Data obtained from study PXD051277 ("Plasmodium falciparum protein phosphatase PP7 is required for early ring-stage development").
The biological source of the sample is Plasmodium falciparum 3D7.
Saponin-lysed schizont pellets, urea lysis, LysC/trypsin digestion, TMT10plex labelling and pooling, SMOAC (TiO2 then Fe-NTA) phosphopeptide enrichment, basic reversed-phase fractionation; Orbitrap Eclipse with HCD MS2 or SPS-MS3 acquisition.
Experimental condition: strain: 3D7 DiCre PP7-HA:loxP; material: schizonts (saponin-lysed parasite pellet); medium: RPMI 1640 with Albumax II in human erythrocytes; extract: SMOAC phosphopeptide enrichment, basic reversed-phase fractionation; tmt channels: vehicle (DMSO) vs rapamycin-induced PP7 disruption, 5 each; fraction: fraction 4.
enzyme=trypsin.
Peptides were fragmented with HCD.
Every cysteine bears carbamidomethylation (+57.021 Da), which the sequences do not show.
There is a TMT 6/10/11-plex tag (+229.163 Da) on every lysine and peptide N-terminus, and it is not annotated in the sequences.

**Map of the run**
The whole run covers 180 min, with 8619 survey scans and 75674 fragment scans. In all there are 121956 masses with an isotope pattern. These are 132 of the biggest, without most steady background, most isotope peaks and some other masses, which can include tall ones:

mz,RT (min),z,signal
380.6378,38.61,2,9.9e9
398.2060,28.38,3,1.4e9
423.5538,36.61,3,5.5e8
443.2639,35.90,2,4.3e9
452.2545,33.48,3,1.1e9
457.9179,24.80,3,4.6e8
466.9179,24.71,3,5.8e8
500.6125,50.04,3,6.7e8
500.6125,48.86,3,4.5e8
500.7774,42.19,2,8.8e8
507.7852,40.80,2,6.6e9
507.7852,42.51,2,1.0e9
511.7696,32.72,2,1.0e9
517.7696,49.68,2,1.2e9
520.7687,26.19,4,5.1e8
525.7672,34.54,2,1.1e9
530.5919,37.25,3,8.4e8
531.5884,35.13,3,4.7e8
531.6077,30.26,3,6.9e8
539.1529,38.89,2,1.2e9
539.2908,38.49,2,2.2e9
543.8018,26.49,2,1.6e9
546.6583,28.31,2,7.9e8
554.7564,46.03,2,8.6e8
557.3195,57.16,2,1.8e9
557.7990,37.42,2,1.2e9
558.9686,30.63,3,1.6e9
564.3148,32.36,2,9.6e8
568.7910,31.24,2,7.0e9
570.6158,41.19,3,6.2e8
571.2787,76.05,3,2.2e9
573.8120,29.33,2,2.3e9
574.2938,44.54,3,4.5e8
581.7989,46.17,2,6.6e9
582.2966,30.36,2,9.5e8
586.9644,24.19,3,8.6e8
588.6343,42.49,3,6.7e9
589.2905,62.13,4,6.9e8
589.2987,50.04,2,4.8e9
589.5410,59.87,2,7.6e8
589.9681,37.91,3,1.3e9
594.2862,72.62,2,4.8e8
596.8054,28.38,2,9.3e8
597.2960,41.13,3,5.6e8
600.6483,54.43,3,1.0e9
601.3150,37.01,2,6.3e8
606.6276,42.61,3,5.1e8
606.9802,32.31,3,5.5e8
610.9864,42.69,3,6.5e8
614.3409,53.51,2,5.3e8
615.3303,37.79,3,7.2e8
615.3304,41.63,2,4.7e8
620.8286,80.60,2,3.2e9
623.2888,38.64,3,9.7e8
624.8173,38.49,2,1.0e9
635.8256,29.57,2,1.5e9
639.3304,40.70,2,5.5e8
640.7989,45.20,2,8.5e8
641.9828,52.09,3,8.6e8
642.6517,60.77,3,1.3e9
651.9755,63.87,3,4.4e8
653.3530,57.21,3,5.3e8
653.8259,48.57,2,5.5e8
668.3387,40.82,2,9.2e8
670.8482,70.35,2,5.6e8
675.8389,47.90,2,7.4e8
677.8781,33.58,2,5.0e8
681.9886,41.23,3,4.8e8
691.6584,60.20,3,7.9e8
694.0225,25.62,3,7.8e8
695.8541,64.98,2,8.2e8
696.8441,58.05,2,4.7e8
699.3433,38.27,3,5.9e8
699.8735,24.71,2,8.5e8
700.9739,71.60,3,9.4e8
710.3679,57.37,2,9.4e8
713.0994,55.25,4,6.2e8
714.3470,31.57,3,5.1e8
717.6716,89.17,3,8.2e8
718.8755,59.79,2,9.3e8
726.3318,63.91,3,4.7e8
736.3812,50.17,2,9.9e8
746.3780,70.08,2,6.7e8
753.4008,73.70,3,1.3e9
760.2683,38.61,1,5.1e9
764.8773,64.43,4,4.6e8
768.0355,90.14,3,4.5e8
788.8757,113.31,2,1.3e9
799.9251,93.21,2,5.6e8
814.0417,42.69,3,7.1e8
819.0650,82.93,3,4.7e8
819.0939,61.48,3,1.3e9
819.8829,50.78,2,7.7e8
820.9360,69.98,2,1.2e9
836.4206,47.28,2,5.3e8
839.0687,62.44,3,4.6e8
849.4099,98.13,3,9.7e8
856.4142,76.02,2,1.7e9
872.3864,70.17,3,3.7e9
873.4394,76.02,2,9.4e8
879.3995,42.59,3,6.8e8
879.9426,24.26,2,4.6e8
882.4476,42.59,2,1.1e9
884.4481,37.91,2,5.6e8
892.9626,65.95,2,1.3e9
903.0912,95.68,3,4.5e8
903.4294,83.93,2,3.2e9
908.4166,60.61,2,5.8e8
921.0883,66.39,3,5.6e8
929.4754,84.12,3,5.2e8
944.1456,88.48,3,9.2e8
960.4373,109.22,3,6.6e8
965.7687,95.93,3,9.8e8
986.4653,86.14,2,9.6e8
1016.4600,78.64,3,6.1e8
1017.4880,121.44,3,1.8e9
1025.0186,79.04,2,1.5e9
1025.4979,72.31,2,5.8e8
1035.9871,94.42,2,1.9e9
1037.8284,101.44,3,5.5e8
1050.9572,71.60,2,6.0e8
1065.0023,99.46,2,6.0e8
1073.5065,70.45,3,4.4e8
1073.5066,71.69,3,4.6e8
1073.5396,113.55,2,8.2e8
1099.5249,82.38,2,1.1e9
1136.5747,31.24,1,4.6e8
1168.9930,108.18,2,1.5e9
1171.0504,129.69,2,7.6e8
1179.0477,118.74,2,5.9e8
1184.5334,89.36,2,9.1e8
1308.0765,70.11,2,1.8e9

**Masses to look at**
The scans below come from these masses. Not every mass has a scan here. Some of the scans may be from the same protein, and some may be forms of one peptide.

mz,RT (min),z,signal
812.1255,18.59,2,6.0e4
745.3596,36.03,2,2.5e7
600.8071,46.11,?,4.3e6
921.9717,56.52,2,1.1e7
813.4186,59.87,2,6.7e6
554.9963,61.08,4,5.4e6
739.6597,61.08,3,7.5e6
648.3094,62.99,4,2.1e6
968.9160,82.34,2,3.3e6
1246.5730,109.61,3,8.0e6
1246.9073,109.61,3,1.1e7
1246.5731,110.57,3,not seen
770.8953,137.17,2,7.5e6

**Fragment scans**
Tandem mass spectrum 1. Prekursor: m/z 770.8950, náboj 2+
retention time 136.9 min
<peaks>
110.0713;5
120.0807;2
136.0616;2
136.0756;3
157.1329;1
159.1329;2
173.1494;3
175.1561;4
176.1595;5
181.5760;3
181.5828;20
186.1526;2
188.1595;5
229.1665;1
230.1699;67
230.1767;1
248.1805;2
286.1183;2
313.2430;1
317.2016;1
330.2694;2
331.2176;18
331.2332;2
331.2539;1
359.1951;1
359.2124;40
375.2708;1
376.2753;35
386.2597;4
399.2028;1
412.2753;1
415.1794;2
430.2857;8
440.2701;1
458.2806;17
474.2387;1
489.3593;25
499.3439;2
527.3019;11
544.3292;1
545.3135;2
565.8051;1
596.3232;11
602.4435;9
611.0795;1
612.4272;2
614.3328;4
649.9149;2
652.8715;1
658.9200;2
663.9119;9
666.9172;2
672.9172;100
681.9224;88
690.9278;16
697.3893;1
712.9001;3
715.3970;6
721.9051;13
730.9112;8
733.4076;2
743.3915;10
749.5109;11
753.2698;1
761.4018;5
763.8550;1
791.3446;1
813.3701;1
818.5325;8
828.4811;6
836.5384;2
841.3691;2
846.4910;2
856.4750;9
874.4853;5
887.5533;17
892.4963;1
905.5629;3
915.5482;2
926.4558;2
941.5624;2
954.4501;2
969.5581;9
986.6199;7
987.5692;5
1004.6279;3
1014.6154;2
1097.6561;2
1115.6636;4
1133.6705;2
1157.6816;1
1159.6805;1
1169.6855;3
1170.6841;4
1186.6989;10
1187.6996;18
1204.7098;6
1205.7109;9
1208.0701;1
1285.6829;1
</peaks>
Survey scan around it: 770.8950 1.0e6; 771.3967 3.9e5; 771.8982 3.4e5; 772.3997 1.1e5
Putative peptide: EVS(+79.97)S(+79.97)FILK
Estimated confidence: near certain
Also possible: none
Protein: Pantothenate kinase 2, putative (PF3D7_1437400, Q8IL92)
Peak labels: 120.0807 -> immonium F | 230.1699 -> tag ion | 331.2176 -> a1+ | 359.2124 -> b1+ | 376.2753 -> y1+ | 430.2857 -> a2+ | 440.2701 -> b2-H2O+ | 458.2806 -> b2+ | 489.3593 -> y2+ | 527.3019 -> b3-H3PO4+ | 602.4435 -> y3+ | 721.9051 -> p-H3PO4++ | 749.5109 -> y4+ | 818.5325 -> y5-H3PO4+ | 841.3691 -> b5-H3PO4+ | 954.4501 -> b6-H3PO4+

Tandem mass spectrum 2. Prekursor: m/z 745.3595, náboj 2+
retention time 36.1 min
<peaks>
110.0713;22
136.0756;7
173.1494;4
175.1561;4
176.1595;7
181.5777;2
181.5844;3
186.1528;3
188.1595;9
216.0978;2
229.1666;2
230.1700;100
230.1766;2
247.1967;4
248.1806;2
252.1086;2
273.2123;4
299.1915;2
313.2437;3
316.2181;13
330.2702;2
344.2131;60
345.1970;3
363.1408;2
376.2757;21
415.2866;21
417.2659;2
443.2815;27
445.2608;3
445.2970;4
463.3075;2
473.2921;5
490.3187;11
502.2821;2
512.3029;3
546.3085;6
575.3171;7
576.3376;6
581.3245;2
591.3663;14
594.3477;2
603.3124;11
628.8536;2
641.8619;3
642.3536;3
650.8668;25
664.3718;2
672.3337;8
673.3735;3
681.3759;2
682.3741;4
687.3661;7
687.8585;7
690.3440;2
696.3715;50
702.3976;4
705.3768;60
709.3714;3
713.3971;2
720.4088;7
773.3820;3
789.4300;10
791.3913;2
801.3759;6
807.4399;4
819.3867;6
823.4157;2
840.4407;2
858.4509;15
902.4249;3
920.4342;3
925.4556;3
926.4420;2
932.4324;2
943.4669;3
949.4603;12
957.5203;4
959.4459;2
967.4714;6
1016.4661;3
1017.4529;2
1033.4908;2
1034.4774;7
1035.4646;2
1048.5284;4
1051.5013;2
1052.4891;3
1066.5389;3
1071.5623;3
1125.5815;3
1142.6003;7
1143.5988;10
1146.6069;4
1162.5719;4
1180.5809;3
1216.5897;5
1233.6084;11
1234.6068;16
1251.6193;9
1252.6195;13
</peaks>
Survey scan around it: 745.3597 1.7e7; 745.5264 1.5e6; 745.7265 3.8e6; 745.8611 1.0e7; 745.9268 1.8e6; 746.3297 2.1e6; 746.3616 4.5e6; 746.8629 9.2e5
Putative peptide: NVCS(+79.97)ETNK
Estimated confidence: near certain
Also possible: none
Protein: Pantothenate kinase 2, putative (PF3D7_1437400, Q8IL92)
Peak labels: 230.1700 -> tag ion | 316.2181 -> a1+ | 344.2131 -> b1+ | 376.2757 -> y1+ | 415.2866 -> a2+ | 443.2815 -> b2+ | 473.2921 -> y2-NH3+ | 490.3187 -> y2+ | 575.3171 -> a3+ | 591.3663 -> y3+ | 603.3124 -> b3+ | 672.3337 -> b4-H3PO4+ | 696.3715 -> p-H3PO4++ | 702.3976 -> y4-H2O+ | 720.4088 -> y4+ | 789.4300 -> y5-H3PO4+ | 801.3759 -> b5-H3PO4+ | 902.4249 -> b6-H3PO4+ | 949.4603 -> y6-H3PO4+ | 1016.4661 -> b7-H3PO4+ | 1048.5284 -> y7-H3PO4+

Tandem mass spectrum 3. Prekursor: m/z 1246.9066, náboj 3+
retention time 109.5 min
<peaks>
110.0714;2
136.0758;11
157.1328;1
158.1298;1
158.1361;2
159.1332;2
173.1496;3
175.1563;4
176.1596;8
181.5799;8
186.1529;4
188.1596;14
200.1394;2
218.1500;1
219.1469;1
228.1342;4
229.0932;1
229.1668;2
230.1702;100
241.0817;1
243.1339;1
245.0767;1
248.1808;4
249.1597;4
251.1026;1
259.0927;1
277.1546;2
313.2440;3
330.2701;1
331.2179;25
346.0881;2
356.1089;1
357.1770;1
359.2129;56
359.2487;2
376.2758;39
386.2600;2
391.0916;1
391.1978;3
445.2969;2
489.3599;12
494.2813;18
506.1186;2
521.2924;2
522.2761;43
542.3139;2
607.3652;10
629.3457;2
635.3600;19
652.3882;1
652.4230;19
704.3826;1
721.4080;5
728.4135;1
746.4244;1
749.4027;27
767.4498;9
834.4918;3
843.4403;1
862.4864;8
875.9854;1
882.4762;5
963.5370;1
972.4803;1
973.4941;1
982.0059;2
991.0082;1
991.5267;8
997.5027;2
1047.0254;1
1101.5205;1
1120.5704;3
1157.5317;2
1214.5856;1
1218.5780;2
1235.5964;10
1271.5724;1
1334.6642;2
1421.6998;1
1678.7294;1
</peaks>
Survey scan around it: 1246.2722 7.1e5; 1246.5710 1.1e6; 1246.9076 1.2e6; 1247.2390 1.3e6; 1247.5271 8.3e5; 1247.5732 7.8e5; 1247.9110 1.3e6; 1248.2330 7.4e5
Putative peptide: EYINLEEDVSKS(+79.97)DEYNNCDDDYIK selected as M+1
Estimated confidence: toss-up
Also possible: EYINLEEDVSKSDEY(+79.97)NNCDDDYIK selected as M+1 [long shot]; EYINLEEDVS(+79.97)KSDEYNNCDDDYIK selected as M+1 [long shot]
Protein: Pantothenate kinase 2, putative (PF3D7_1437400, Q8IL92)
Peak labels for the leading candidate: 136.0758 -> immonium Y | 200.1394 -> int IN-CO | 228.1342 -> int IN | 229.0932 -> int NN | 230.1702 -> tag ion | 241.0817 -> int EE-H2O | 243.1339 -> int LE | 245.0767 -> int ED | 249.1597 -> int YI-CO | 259.0927 -> int EE | 277.1546 -> int YI | 331.2179 -> a1+ | 346.0881 -> int DDD | 357.1770 -> int NLE | 359.2129 -> b1+ | 359.2487 -> y1-NH3+ | 376.2758 -> y1+ | 391.0916 -> int CDD | 391.1978 -> int YIN | 445.2969 -> int SK | 489.3599 -> y2+ | 494.2813 -> a2+ | 506.1186 -> int CDDD | 522.2761 -> b2+ | 607.3652 -> a3+ | 635.3600 -> b3+ | 652.4230 -> y3+ | 721.4080 -> a4+ | 749.4027 -> b4+ | 767.4498 -> y4+ | 834.4918 -> a5+ | 862.4864 -> b5+ | 882.4762 -> y5+ | 963.5370 -> a6+ | 982.0059 -> b13-H3PO4++ | 991.5267 -> b6+ | 997.5027 -> y6+ | 1120.5704 -> b7+ | 1157.5317 -> y7+ | 1218.5780 -> b8-NH3+ | 1235.5964 -> b8+ | 1271.5724 -> y8+ | 1334.6642 -> b9+ | 1421.6998 -> b10+

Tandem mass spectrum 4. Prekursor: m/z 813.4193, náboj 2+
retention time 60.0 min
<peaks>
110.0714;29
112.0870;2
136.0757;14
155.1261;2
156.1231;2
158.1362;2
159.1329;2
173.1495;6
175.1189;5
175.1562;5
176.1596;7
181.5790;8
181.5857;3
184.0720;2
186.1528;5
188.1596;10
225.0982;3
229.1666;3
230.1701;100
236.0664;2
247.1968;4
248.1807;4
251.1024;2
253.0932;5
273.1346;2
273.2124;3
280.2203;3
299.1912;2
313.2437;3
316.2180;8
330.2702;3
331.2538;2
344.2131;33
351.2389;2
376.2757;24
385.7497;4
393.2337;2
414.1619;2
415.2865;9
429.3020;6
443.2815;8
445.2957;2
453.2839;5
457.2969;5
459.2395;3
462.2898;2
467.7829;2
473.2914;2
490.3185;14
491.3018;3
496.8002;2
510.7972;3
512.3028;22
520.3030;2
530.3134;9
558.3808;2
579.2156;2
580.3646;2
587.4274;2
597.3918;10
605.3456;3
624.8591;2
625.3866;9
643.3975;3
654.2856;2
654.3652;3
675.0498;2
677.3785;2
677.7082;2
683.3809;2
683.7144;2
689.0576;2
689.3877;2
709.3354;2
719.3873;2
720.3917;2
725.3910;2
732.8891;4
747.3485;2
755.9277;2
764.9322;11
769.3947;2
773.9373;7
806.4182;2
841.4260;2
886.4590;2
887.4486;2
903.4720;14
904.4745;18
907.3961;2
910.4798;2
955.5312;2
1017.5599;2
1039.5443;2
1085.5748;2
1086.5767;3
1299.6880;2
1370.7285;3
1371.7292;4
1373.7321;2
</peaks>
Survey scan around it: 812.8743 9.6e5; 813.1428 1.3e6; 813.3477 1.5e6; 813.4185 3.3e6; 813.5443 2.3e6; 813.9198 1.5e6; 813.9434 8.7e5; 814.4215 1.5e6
Putative peptide: NVS(+79.97)IPSNDNK
Estimated confidence: near certain
Also possible: none
Protein: Pantothenate kinase 2, putative (PF3D7_1437400, Q8IL92)
Peak labels: 230.1701 -> tag ion | 316.2180 -> a1+ | 344.2131 -> b1+ | 376.2757 -> y1+ | 414.1619 -> int PSND | 415.2865 -> a2+ | 443.2815 -> b2+ | 473.2914 -> y2-NH3+ | 490.3185 -> y2+ | 512.3028 -> b3-H3PO4+ | 605.3456 -> y3+ | 625.3866 -> b4-H3PO4+ | 719.3873 -> y4+ | 806.4182 -> y5+ | 903.4720 -> y6+ | 1085.5748 -> y8-H3PO4+ | 1086.5767 -> y8-H3PO4+ 13C

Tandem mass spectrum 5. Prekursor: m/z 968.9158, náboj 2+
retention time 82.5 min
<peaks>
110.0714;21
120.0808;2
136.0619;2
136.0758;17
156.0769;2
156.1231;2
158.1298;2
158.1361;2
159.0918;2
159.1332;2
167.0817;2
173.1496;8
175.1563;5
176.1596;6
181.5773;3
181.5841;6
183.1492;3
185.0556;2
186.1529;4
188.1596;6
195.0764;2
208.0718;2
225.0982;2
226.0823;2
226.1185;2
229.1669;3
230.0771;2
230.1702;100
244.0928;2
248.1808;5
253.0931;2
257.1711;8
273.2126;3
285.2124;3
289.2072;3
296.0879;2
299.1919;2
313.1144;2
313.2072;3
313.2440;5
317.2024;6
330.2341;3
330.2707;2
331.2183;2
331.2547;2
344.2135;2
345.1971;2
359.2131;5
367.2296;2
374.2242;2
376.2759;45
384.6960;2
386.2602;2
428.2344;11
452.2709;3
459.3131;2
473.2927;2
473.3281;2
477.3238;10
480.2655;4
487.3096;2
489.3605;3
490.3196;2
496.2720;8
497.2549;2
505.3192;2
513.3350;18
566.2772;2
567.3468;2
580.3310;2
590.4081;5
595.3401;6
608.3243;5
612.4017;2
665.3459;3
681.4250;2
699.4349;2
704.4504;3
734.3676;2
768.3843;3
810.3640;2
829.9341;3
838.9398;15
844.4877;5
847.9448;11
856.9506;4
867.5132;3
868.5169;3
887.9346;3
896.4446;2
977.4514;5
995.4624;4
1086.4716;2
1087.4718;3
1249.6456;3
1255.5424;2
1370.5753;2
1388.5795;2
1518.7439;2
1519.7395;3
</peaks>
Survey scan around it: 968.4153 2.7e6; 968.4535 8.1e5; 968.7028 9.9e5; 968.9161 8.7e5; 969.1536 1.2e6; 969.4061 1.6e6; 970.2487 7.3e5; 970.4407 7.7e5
Putative peptide: no reliable match

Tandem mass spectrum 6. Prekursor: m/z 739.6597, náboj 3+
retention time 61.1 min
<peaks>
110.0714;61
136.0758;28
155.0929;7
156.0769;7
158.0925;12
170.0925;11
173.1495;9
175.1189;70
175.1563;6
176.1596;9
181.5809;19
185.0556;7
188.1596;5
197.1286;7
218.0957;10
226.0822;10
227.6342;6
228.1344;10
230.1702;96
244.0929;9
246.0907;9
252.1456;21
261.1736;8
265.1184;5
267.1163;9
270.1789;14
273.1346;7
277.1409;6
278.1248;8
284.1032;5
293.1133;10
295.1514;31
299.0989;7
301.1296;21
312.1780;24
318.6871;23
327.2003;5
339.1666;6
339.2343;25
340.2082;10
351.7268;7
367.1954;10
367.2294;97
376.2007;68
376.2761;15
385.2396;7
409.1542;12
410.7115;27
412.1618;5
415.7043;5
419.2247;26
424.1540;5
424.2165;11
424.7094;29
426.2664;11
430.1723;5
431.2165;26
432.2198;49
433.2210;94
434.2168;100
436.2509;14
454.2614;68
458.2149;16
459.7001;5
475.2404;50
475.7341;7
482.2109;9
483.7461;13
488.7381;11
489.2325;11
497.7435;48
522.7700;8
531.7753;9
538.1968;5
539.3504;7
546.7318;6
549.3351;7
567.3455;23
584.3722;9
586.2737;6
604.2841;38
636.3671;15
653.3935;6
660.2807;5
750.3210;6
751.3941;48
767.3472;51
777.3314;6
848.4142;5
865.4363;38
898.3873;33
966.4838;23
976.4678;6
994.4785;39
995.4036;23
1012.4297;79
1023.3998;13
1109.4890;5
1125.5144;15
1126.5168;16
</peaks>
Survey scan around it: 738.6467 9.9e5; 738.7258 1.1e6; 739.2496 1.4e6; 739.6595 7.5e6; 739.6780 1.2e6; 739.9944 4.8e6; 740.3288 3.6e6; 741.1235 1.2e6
Putative peptide: HSLS(+79.97)DNEINMYEYHR
Estimated confidence: near certain
Also possible: none
Protein: Pantothenate kinase 2, putative (PF3D7_1437400, Q8IL92)
Peak labels: 110.0714 -> immonium H | 136.0758 -> immonium Y | 158.0925 -> y1-NH3+ | 175.1189 -> y1+ | 218.0957 -> int NM-CO | 226.0822 -> int NE-H2O | 227.6342 -> b2++ | 228.1344 -> int IN | 230.1702 -> tag ion | 244.0929 -> int NE | 246.0907 -> int NM | 265.1184 -> int YE-CO | 273.1346 -> int YH-CO | 293.1133 -> int YE | 295.1514 -> y2-NH3+ | 301.1296 -> int YH | 312.1780 -> y2+ | 318.6871 -> b4-H3PO4++ | 339.2343 -> a1+ | 367.2294 -> b1+ | 376.2007 -> b5-H3PO4++ | 409.1542 -> int NMY | 412.1618 -> int EYH-H2O | 424.1540 -> int MYE | 426.2664 -> a2+ | 430.1723 -> int EYH | 433.2210 -> b6-H3PO4++ | 436.2509 -> b2-H2O+ | 454.2614 -> b2+ | 458.2149 -> y3-NH3+ | 475.2404 -> y3+ | 482.2109 -> b6++ | 497.7435 -> b7-H3PO4++ | 538.1968 -> int NMYE | 539.3504 -> a3+ | 546.7318 -> b7++ | 549.3351 -> b3-H2O+ | 567.3455 -> b3+ | 586.2737 -> y4-H2O+ | 604.2841 -> y4+ | 636.3671 -> b4-H3PO4+ | 750.3210 -> y5-NH3+ | 751.3941 -> b5-H3PO4+ | 767.3472 -> y5+ | 865.4363 -> b6-H3PO4+ | 898.3873 -> y6+ | 994.4785 -> b7-H3PO4+ | 995.4036 -> y7-NH3+ | 1012.4297 -> y7+ | 1125.5144 -> y8+ | 1126.5168 -> y8+ 13C

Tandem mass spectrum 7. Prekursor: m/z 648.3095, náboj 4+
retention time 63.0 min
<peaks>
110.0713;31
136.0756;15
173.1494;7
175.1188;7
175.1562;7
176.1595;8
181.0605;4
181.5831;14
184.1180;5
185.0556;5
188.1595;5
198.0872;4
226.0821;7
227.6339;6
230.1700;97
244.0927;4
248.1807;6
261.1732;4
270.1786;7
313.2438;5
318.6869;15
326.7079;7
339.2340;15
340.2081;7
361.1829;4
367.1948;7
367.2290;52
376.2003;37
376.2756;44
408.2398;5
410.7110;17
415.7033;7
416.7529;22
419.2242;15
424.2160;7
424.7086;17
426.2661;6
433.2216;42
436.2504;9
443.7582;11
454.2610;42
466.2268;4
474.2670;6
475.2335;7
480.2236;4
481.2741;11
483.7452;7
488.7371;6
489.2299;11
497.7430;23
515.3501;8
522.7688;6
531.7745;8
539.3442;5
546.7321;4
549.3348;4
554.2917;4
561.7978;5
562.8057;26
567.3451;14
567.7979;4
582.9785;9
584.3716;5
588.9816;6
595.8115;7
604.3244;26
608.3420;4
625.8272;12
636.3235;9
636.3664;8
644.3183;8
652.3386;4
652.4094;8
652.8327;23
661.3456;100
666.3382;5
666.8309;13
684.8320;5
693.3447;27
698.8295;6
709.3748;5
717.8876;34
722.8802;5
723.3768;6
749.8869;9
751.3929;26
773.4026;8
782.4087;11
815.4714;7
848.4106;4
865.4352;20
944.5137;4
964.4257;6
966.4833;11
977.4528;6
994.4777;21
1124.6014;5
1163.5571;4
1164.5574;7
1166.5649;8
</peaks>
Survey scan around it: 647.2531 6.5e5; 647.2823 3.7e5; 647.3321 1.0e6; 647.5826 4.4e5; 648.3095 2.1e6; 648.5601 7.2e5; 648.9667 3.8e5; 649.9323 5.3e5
Compared with scan 6, the neutral mass is about 373.25 Da heavier. Recurring here: that scan's b1+, b2+, b2++, b3+ and b7++.
Putative peptide: HSLS(+79.97)DNEINM(+15.99)YEYHRK
Estimated confidence: near certain
Also possible: none
Protein: Pantothenate kinase 2, putative (PF3D7_1437400, Q8IL92)
Peak labels: 110.0713 -> immonium H | 136.0756 -> immonium Y | 184.1180 -> b1++ | 226.0821 -> int NE-H2O | 227.6339 -> b2++ | 230.1700 -> tag ion | 244.0927 -> int NE | 318.6869 -> b4-H3PO4++ | 326.7079 -> y3-NH3++ | 339.2340 -> a1+ | 367.2290 -> b1+ | 376.2003 -> b5-H3PO4++ | 376.2756 -> y1+ | 408.2398 -> y4-NH3++ | 416.7529 -> y4++ | 426.2661 -> a2+ | 433.2216 -> b6-H3PO4++ | 436.2504 -> b2-H2O+ | 454.2610 -> b2+ | 481.2741 -> y5++ | 497.7430 -> b7-H3PO4++ | 515.3501 -> y2-NH3+ | 539.3442 -> a3+ | 546.7321 -> b7++ | 549.3348 -> b3-H2O+ | 562.8057 -> y6++ | 567.3451 -> b3+ | 604.3244 -> y7-CH4SO++ | 636.3235 -> y7++ | 636.3664 -> b4-H3PO4+ | 652.4094 -> y3-NH3+ | 661.3456 -> y8-CH4SO++ | 693.3447 -> y8++ | 717.8876 -> y9-CH4SO++ | 749.8869 -> y9++ | 751.3929 -> b5-H3PO4+ | 815.4714 -> y4-NH3+ | 865.4352 -> b6-H3PO4+ | 944.5137 -> y5-NH3+ | 994.4777 -> b7-H3PO4+ | 1124.6014 -> y6+

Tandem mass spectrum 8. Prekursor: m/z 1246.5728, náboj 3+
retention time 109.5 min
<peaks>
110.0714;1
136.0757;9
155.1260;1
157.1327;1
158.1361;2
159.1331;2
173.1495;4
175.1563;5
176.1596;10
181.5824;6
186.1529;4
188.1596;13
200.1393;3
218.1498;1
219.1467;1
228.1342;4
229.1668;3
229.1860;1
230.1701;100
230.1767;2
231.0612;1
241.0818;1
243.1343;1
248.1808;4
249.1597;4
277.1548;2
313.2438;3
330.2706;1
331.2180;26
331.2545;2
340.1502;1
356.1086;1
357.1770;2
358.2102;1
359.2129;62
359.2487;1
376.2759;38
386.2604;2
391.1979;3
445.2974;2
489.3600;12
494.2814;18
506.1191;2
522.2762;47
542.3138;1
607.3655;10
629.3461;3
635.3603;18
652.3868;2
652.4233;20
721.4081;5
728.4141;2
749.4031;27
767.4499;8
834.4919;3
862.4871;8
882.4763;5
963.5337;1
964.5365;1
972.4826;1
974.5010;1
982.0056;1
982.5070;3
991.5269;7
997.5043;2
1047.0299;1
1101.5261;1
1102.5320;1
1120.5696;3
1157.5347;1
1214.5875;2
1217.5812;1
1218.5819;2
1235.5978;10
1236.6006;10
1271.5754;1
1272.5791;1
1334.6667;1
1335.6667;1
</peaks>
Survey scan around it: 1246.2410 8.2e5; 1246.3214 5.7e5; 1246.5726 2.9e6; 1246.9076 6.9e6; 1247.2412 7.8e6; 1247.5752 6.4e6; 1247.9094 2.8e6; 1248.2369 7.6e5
Putative peptide: EYINLEEDVS(+79.97)KSDEYNNCDDDYIK
Estimated confidence: toss-up
Also possible: EYINLEEDVSKS(+79.97)DEYNNCDDDYIK [long shot]; EYINLEEDVSKSDEY(+79.97)NNCDDDYIK [long shot]
Protein: Pantothenate kinase 2, putative (PF3D7_1437400, Q8IL92)
Peak labels for the leading candidate: 136.0757 -> immonium Y | 200.1393 -> int IN-CO | 228.1342 -> int IN | 230.1701 -> tag ion | 231.0612 -> int DD | 243.1343 -> int LE | 249.1597 -> int YI-CO | 277.1548 -> int YI | 331.2180 -> a1+ | 357.1770 -> int NLE | 359.2129 -> b1+ | 359.2487 -> y1-NH3+ | 376.2759 -> y1+ | 391.1979 -> int YIN | 445.2974 -> int KS | 489.3600 -> y2+ | 494.2814 -> a2+ | 506.1191 -> int CDDD | 522.2762 -> b2+ | 607.3655 -> a3+ | 635.3603 -> b3+ | 652.4233 -> y3+ | 721.4081 -> a4+ | 749.4031 -> b4+ | 767.4499 -> y4+ | 834.4919 -> a5+ | 862.4871 -> b5+ | 882.4763 -> y5+ | 963.5337 -> a6+ | 964.5365 -> a6+ 13C | 974.5010 -> b6-NH3+ | 982.0056 -> b13-H3PO4++ | 991.5269 -> b6+ | 997.5043 -> y6+ | 1120.5696 -> b7+ | 1157.5347 -> y7+ | 1217.5812 -> b8-H2O+ | 1218.5819 -> b8-NH3+ | 1235.5978 -> b8+ | 1236.6006 -> b8+ 13C | 1271.5754 -> y8+ | 1272.5791 -> y8+ 13C | 1334.6667 -> b9+ | 1335.6667 -> b9+ 13C

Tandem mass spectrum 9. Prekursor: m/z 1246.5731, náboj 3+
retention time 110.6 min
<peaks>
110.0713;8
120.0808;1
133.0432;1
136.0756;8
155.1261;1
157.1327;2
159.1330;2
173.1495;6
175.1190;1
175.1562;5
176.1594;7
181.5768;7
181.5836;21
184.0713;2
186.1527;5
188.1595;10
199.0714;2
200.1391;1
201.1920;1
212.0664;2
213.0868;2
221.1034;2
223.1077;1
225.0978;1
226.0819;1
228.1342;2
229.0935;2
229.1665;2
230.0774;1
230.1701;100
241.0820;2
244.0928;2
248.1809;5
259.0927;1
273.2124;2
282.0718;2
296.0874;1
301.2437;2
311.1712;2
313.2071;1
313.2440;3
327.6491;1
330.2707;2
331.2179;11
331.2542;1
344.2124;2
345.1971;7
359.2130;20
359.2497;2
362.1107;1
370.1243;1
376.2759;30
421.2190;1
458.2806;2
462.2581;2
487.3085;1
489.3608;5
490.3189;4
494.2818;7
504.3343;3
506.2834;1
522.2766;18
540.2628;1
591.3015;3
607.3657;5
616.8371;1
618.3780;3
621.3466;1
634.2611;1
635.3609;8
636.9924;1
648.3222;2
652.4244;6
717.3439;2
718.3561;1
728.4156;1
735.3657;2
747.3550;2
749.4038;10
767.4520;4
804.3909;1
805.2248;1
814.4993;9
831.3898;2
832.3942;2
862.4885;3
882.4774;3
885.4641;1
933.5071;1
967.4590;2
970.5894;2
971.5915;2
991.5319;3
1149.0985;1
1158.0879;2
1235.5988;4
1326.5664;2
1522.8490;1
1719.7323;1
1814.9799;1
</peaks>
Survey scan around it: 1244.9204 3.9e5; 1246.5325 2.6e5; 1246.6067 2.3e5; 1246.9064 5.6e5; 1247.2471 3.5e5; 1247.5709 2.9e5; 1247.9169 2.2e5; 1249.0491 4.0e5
Putative peptide: EYINLEEDVSKSDEY(+79.97)NNCDDDYIK
Estimated confidence: likely
Also possible: EYINLEEDVSKS(+79.97)DEYNNCDDDYIK [long shot]; EYINLEEDVS(+79.97)KSDEYNNCDDDYIK [long shot]
Protein: Pantothenate kinase 2, putative (PF3D7_1437400, Q8IL92)
Peak labels for the leading candidate: 133.0432 -> immonium C(cam) | 136.0756 -> immonium Y | 230.1701 -> tag ion | 331.2179 -> a1+ | 359.2130 -> b1+ | 359.2497 -> y1-NH3+ | 376.2759 -> y1+ | 489.3608 -> y2+ | 494.2818 -> a2+ | 522.2766 -> b2+ | 607.3657 -> a3+ | 635.3609 -> b3+ | 652.4244 -> y3+ | 749.4038 -> b4+ | 767.4520 -> y4+ | 862.4885 -> b5+ | 882.4774 -> y5+ | 933.5071 -> b12++ | 991.5319 -> b6+ | 1235.5988 -> b8+

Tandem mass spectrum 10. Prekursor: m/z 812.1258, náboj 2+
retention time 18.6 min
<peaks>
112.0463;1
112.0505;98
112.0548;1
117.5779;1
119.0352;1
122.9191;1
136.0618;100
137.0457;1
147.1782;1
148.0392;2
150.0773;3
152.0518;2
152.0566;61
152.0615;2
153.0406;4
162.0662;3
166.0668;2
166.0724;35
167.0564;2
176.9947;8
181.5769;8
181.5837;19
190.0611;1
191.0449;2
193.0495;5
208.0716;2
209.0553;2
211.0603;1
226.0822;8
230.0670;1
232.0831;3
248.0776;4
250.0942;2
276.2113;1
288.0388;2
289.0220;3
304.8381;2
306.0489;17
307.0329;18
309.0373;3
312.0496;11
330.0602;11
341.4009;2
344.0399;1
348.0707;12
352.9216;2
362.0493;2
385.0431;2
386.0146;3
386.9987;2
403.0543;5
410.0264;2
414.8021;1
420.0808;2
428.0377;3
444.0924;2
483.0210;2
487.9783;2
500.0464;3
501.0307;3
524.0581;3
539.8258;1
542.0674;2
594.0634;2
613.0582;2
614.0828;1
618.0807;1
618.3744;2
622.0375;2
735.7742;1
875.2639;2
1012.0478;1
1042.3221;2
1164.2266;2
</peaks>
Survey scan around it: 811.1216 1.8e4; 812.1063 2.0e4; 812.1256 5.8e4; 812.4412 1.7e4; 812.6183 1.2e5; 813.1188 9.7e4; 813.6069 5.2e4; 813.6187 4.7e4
Putative peptide: not identified

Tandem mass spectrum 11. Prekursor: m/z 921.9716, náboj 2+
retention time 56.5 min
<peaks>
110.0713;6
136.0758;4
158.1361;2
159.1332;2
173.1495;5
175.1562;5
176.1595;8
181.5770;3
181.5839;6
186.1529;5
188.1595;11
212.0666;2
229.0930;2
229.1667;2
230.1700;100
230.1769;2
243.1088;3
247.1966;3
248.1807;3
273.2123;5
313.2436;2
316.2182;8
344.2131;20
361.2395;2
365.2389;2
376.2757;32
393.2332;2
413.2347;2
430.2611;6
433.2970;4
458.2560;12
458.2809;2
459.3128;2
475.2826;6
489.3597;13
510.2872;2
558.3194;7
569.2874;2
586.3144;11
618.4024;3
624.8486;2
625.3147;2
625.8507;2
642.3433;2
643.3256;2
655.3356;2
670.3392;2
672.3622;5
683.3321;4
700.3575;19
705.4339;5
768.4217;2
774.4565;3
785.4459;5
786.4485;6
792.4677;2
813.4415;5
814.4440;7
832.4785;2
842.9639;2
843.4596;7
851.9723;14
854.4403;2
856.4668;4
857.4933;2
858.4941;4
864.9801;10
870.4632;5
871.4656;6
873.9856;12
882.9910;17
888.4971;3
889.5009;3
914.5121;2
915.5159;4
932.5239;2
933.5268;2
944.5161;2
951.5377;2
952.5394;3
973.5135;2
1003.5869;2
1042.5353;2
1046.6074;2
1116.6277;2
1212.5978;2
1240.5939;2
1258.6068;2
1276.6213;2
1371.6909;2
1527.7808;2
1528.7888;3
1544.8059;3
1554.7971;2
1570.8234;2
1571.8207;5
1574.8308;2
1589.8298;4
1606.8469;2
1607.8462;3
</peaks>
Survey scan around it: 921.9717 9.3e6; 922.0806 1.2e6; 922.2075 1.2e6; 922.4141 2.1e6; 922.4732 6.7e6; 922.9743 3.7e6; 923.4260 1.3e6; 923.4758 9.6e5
Putative peptide: NNQNLGT(+79.97)SSELK
Estimated confidence: likely
Also possible: NNQNLGTS(+79.97)SELK [long shot]
Protein: ATP-dependent RNA helicase, putative (PF3D7_0602100, C6KSM1)
Peak labels for the leading candidate: 230.1700 -> tag ion | 316.2182 -> a1+ | 344.2131 -> b1+ | 376.2757 -> y1+ | 430.2611 -> a2+ | 458.2560 -> b2+ | 489.3597 -> y2+ | 558.3194 -> a3+ | 569.2874 -> b3-NH3+ | 586.3144 -> b3+ | 618.4024 -> y3+ | 672.3622 -> a4+ | 683.3321 -> b4-NH3+ | 700.3575 -> b4+ | 705.4339 -> y4+ | 774.4565 -> y5-H2O+ | 785.4459 -> a5+ | 792.4677 -> y5+ | 813.4415 -> b5+ | 870.4632 -> b6+ | 932.5239 -> y7-H3PO4+ | 1240.5939 -> y9-NH3+

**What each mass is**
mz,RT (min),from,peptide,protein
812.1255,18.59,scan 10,unassigned,-
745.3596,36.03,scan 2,NVCS(+79.97)ETNK,"Pantothenate kinase 2, putative (Q8IL92)"
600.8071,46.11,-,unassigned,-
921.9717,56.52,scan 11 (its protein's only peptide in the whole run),NNQNLGT(+79.97)SSELK (site uncertain),"ATP-dependent RNA helicase, putative (C6KSM1) (rests on one peptide)"
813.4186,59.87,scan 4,NVS(+79.97)IPSNDNK,"Pantothenate kinase 2, putative (Q8IL92)"
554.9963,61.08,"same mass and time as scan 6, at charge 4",HSLS(+79.97)DNEINMYEYHR,"Pantothenate kinase 2, putative (Q8IL92)"
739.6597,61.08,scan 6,HSLS(+79.97)DNEINMYEYHR,"Pantothenate kinase 2, putative (Q8IL92)"
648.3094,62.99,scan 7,HSLS(+79.97)DNEINM(+15.99)YEYHRK,"Pantothenate kinase 2, putative (Q8IL92)"
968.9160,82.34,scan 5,unassigned,-
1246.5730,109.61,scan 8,EYINLEEDVS(+79.97)KSDEYNNCDDDYIK (site uncertain),"Pantothenate kinase 2, putative (Q8IL92)"
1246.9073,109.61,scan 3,EYINLEEDVSKS(+79.97)DEYNNCDDDYIK selected as M+1 (site uncertain),"Pantothenate kinase 2, putative (Q8IL92)"
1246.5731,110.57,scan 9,EYINLEEDVSKSDEY(+79.97)NNCDDDYIK (site uncertain),"Pantothenate kinase 2, putative (Q8IL92)"
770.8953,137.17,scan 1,EVS(+79.97)S(+79.97)FILK,"Pantothenate kinase 2, putative (Q8IL92)"

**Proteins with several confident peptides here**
- Scans 1, 2, 3, 4, 6, 7, 8 and 9: 6 peptides of Pantothenate kinase 2, putative (PF3D7_1437400, Q8IL92). These scans cover residues 50-59, 76-99, 568-583, 618-625 and 651-658 of its 766 residues.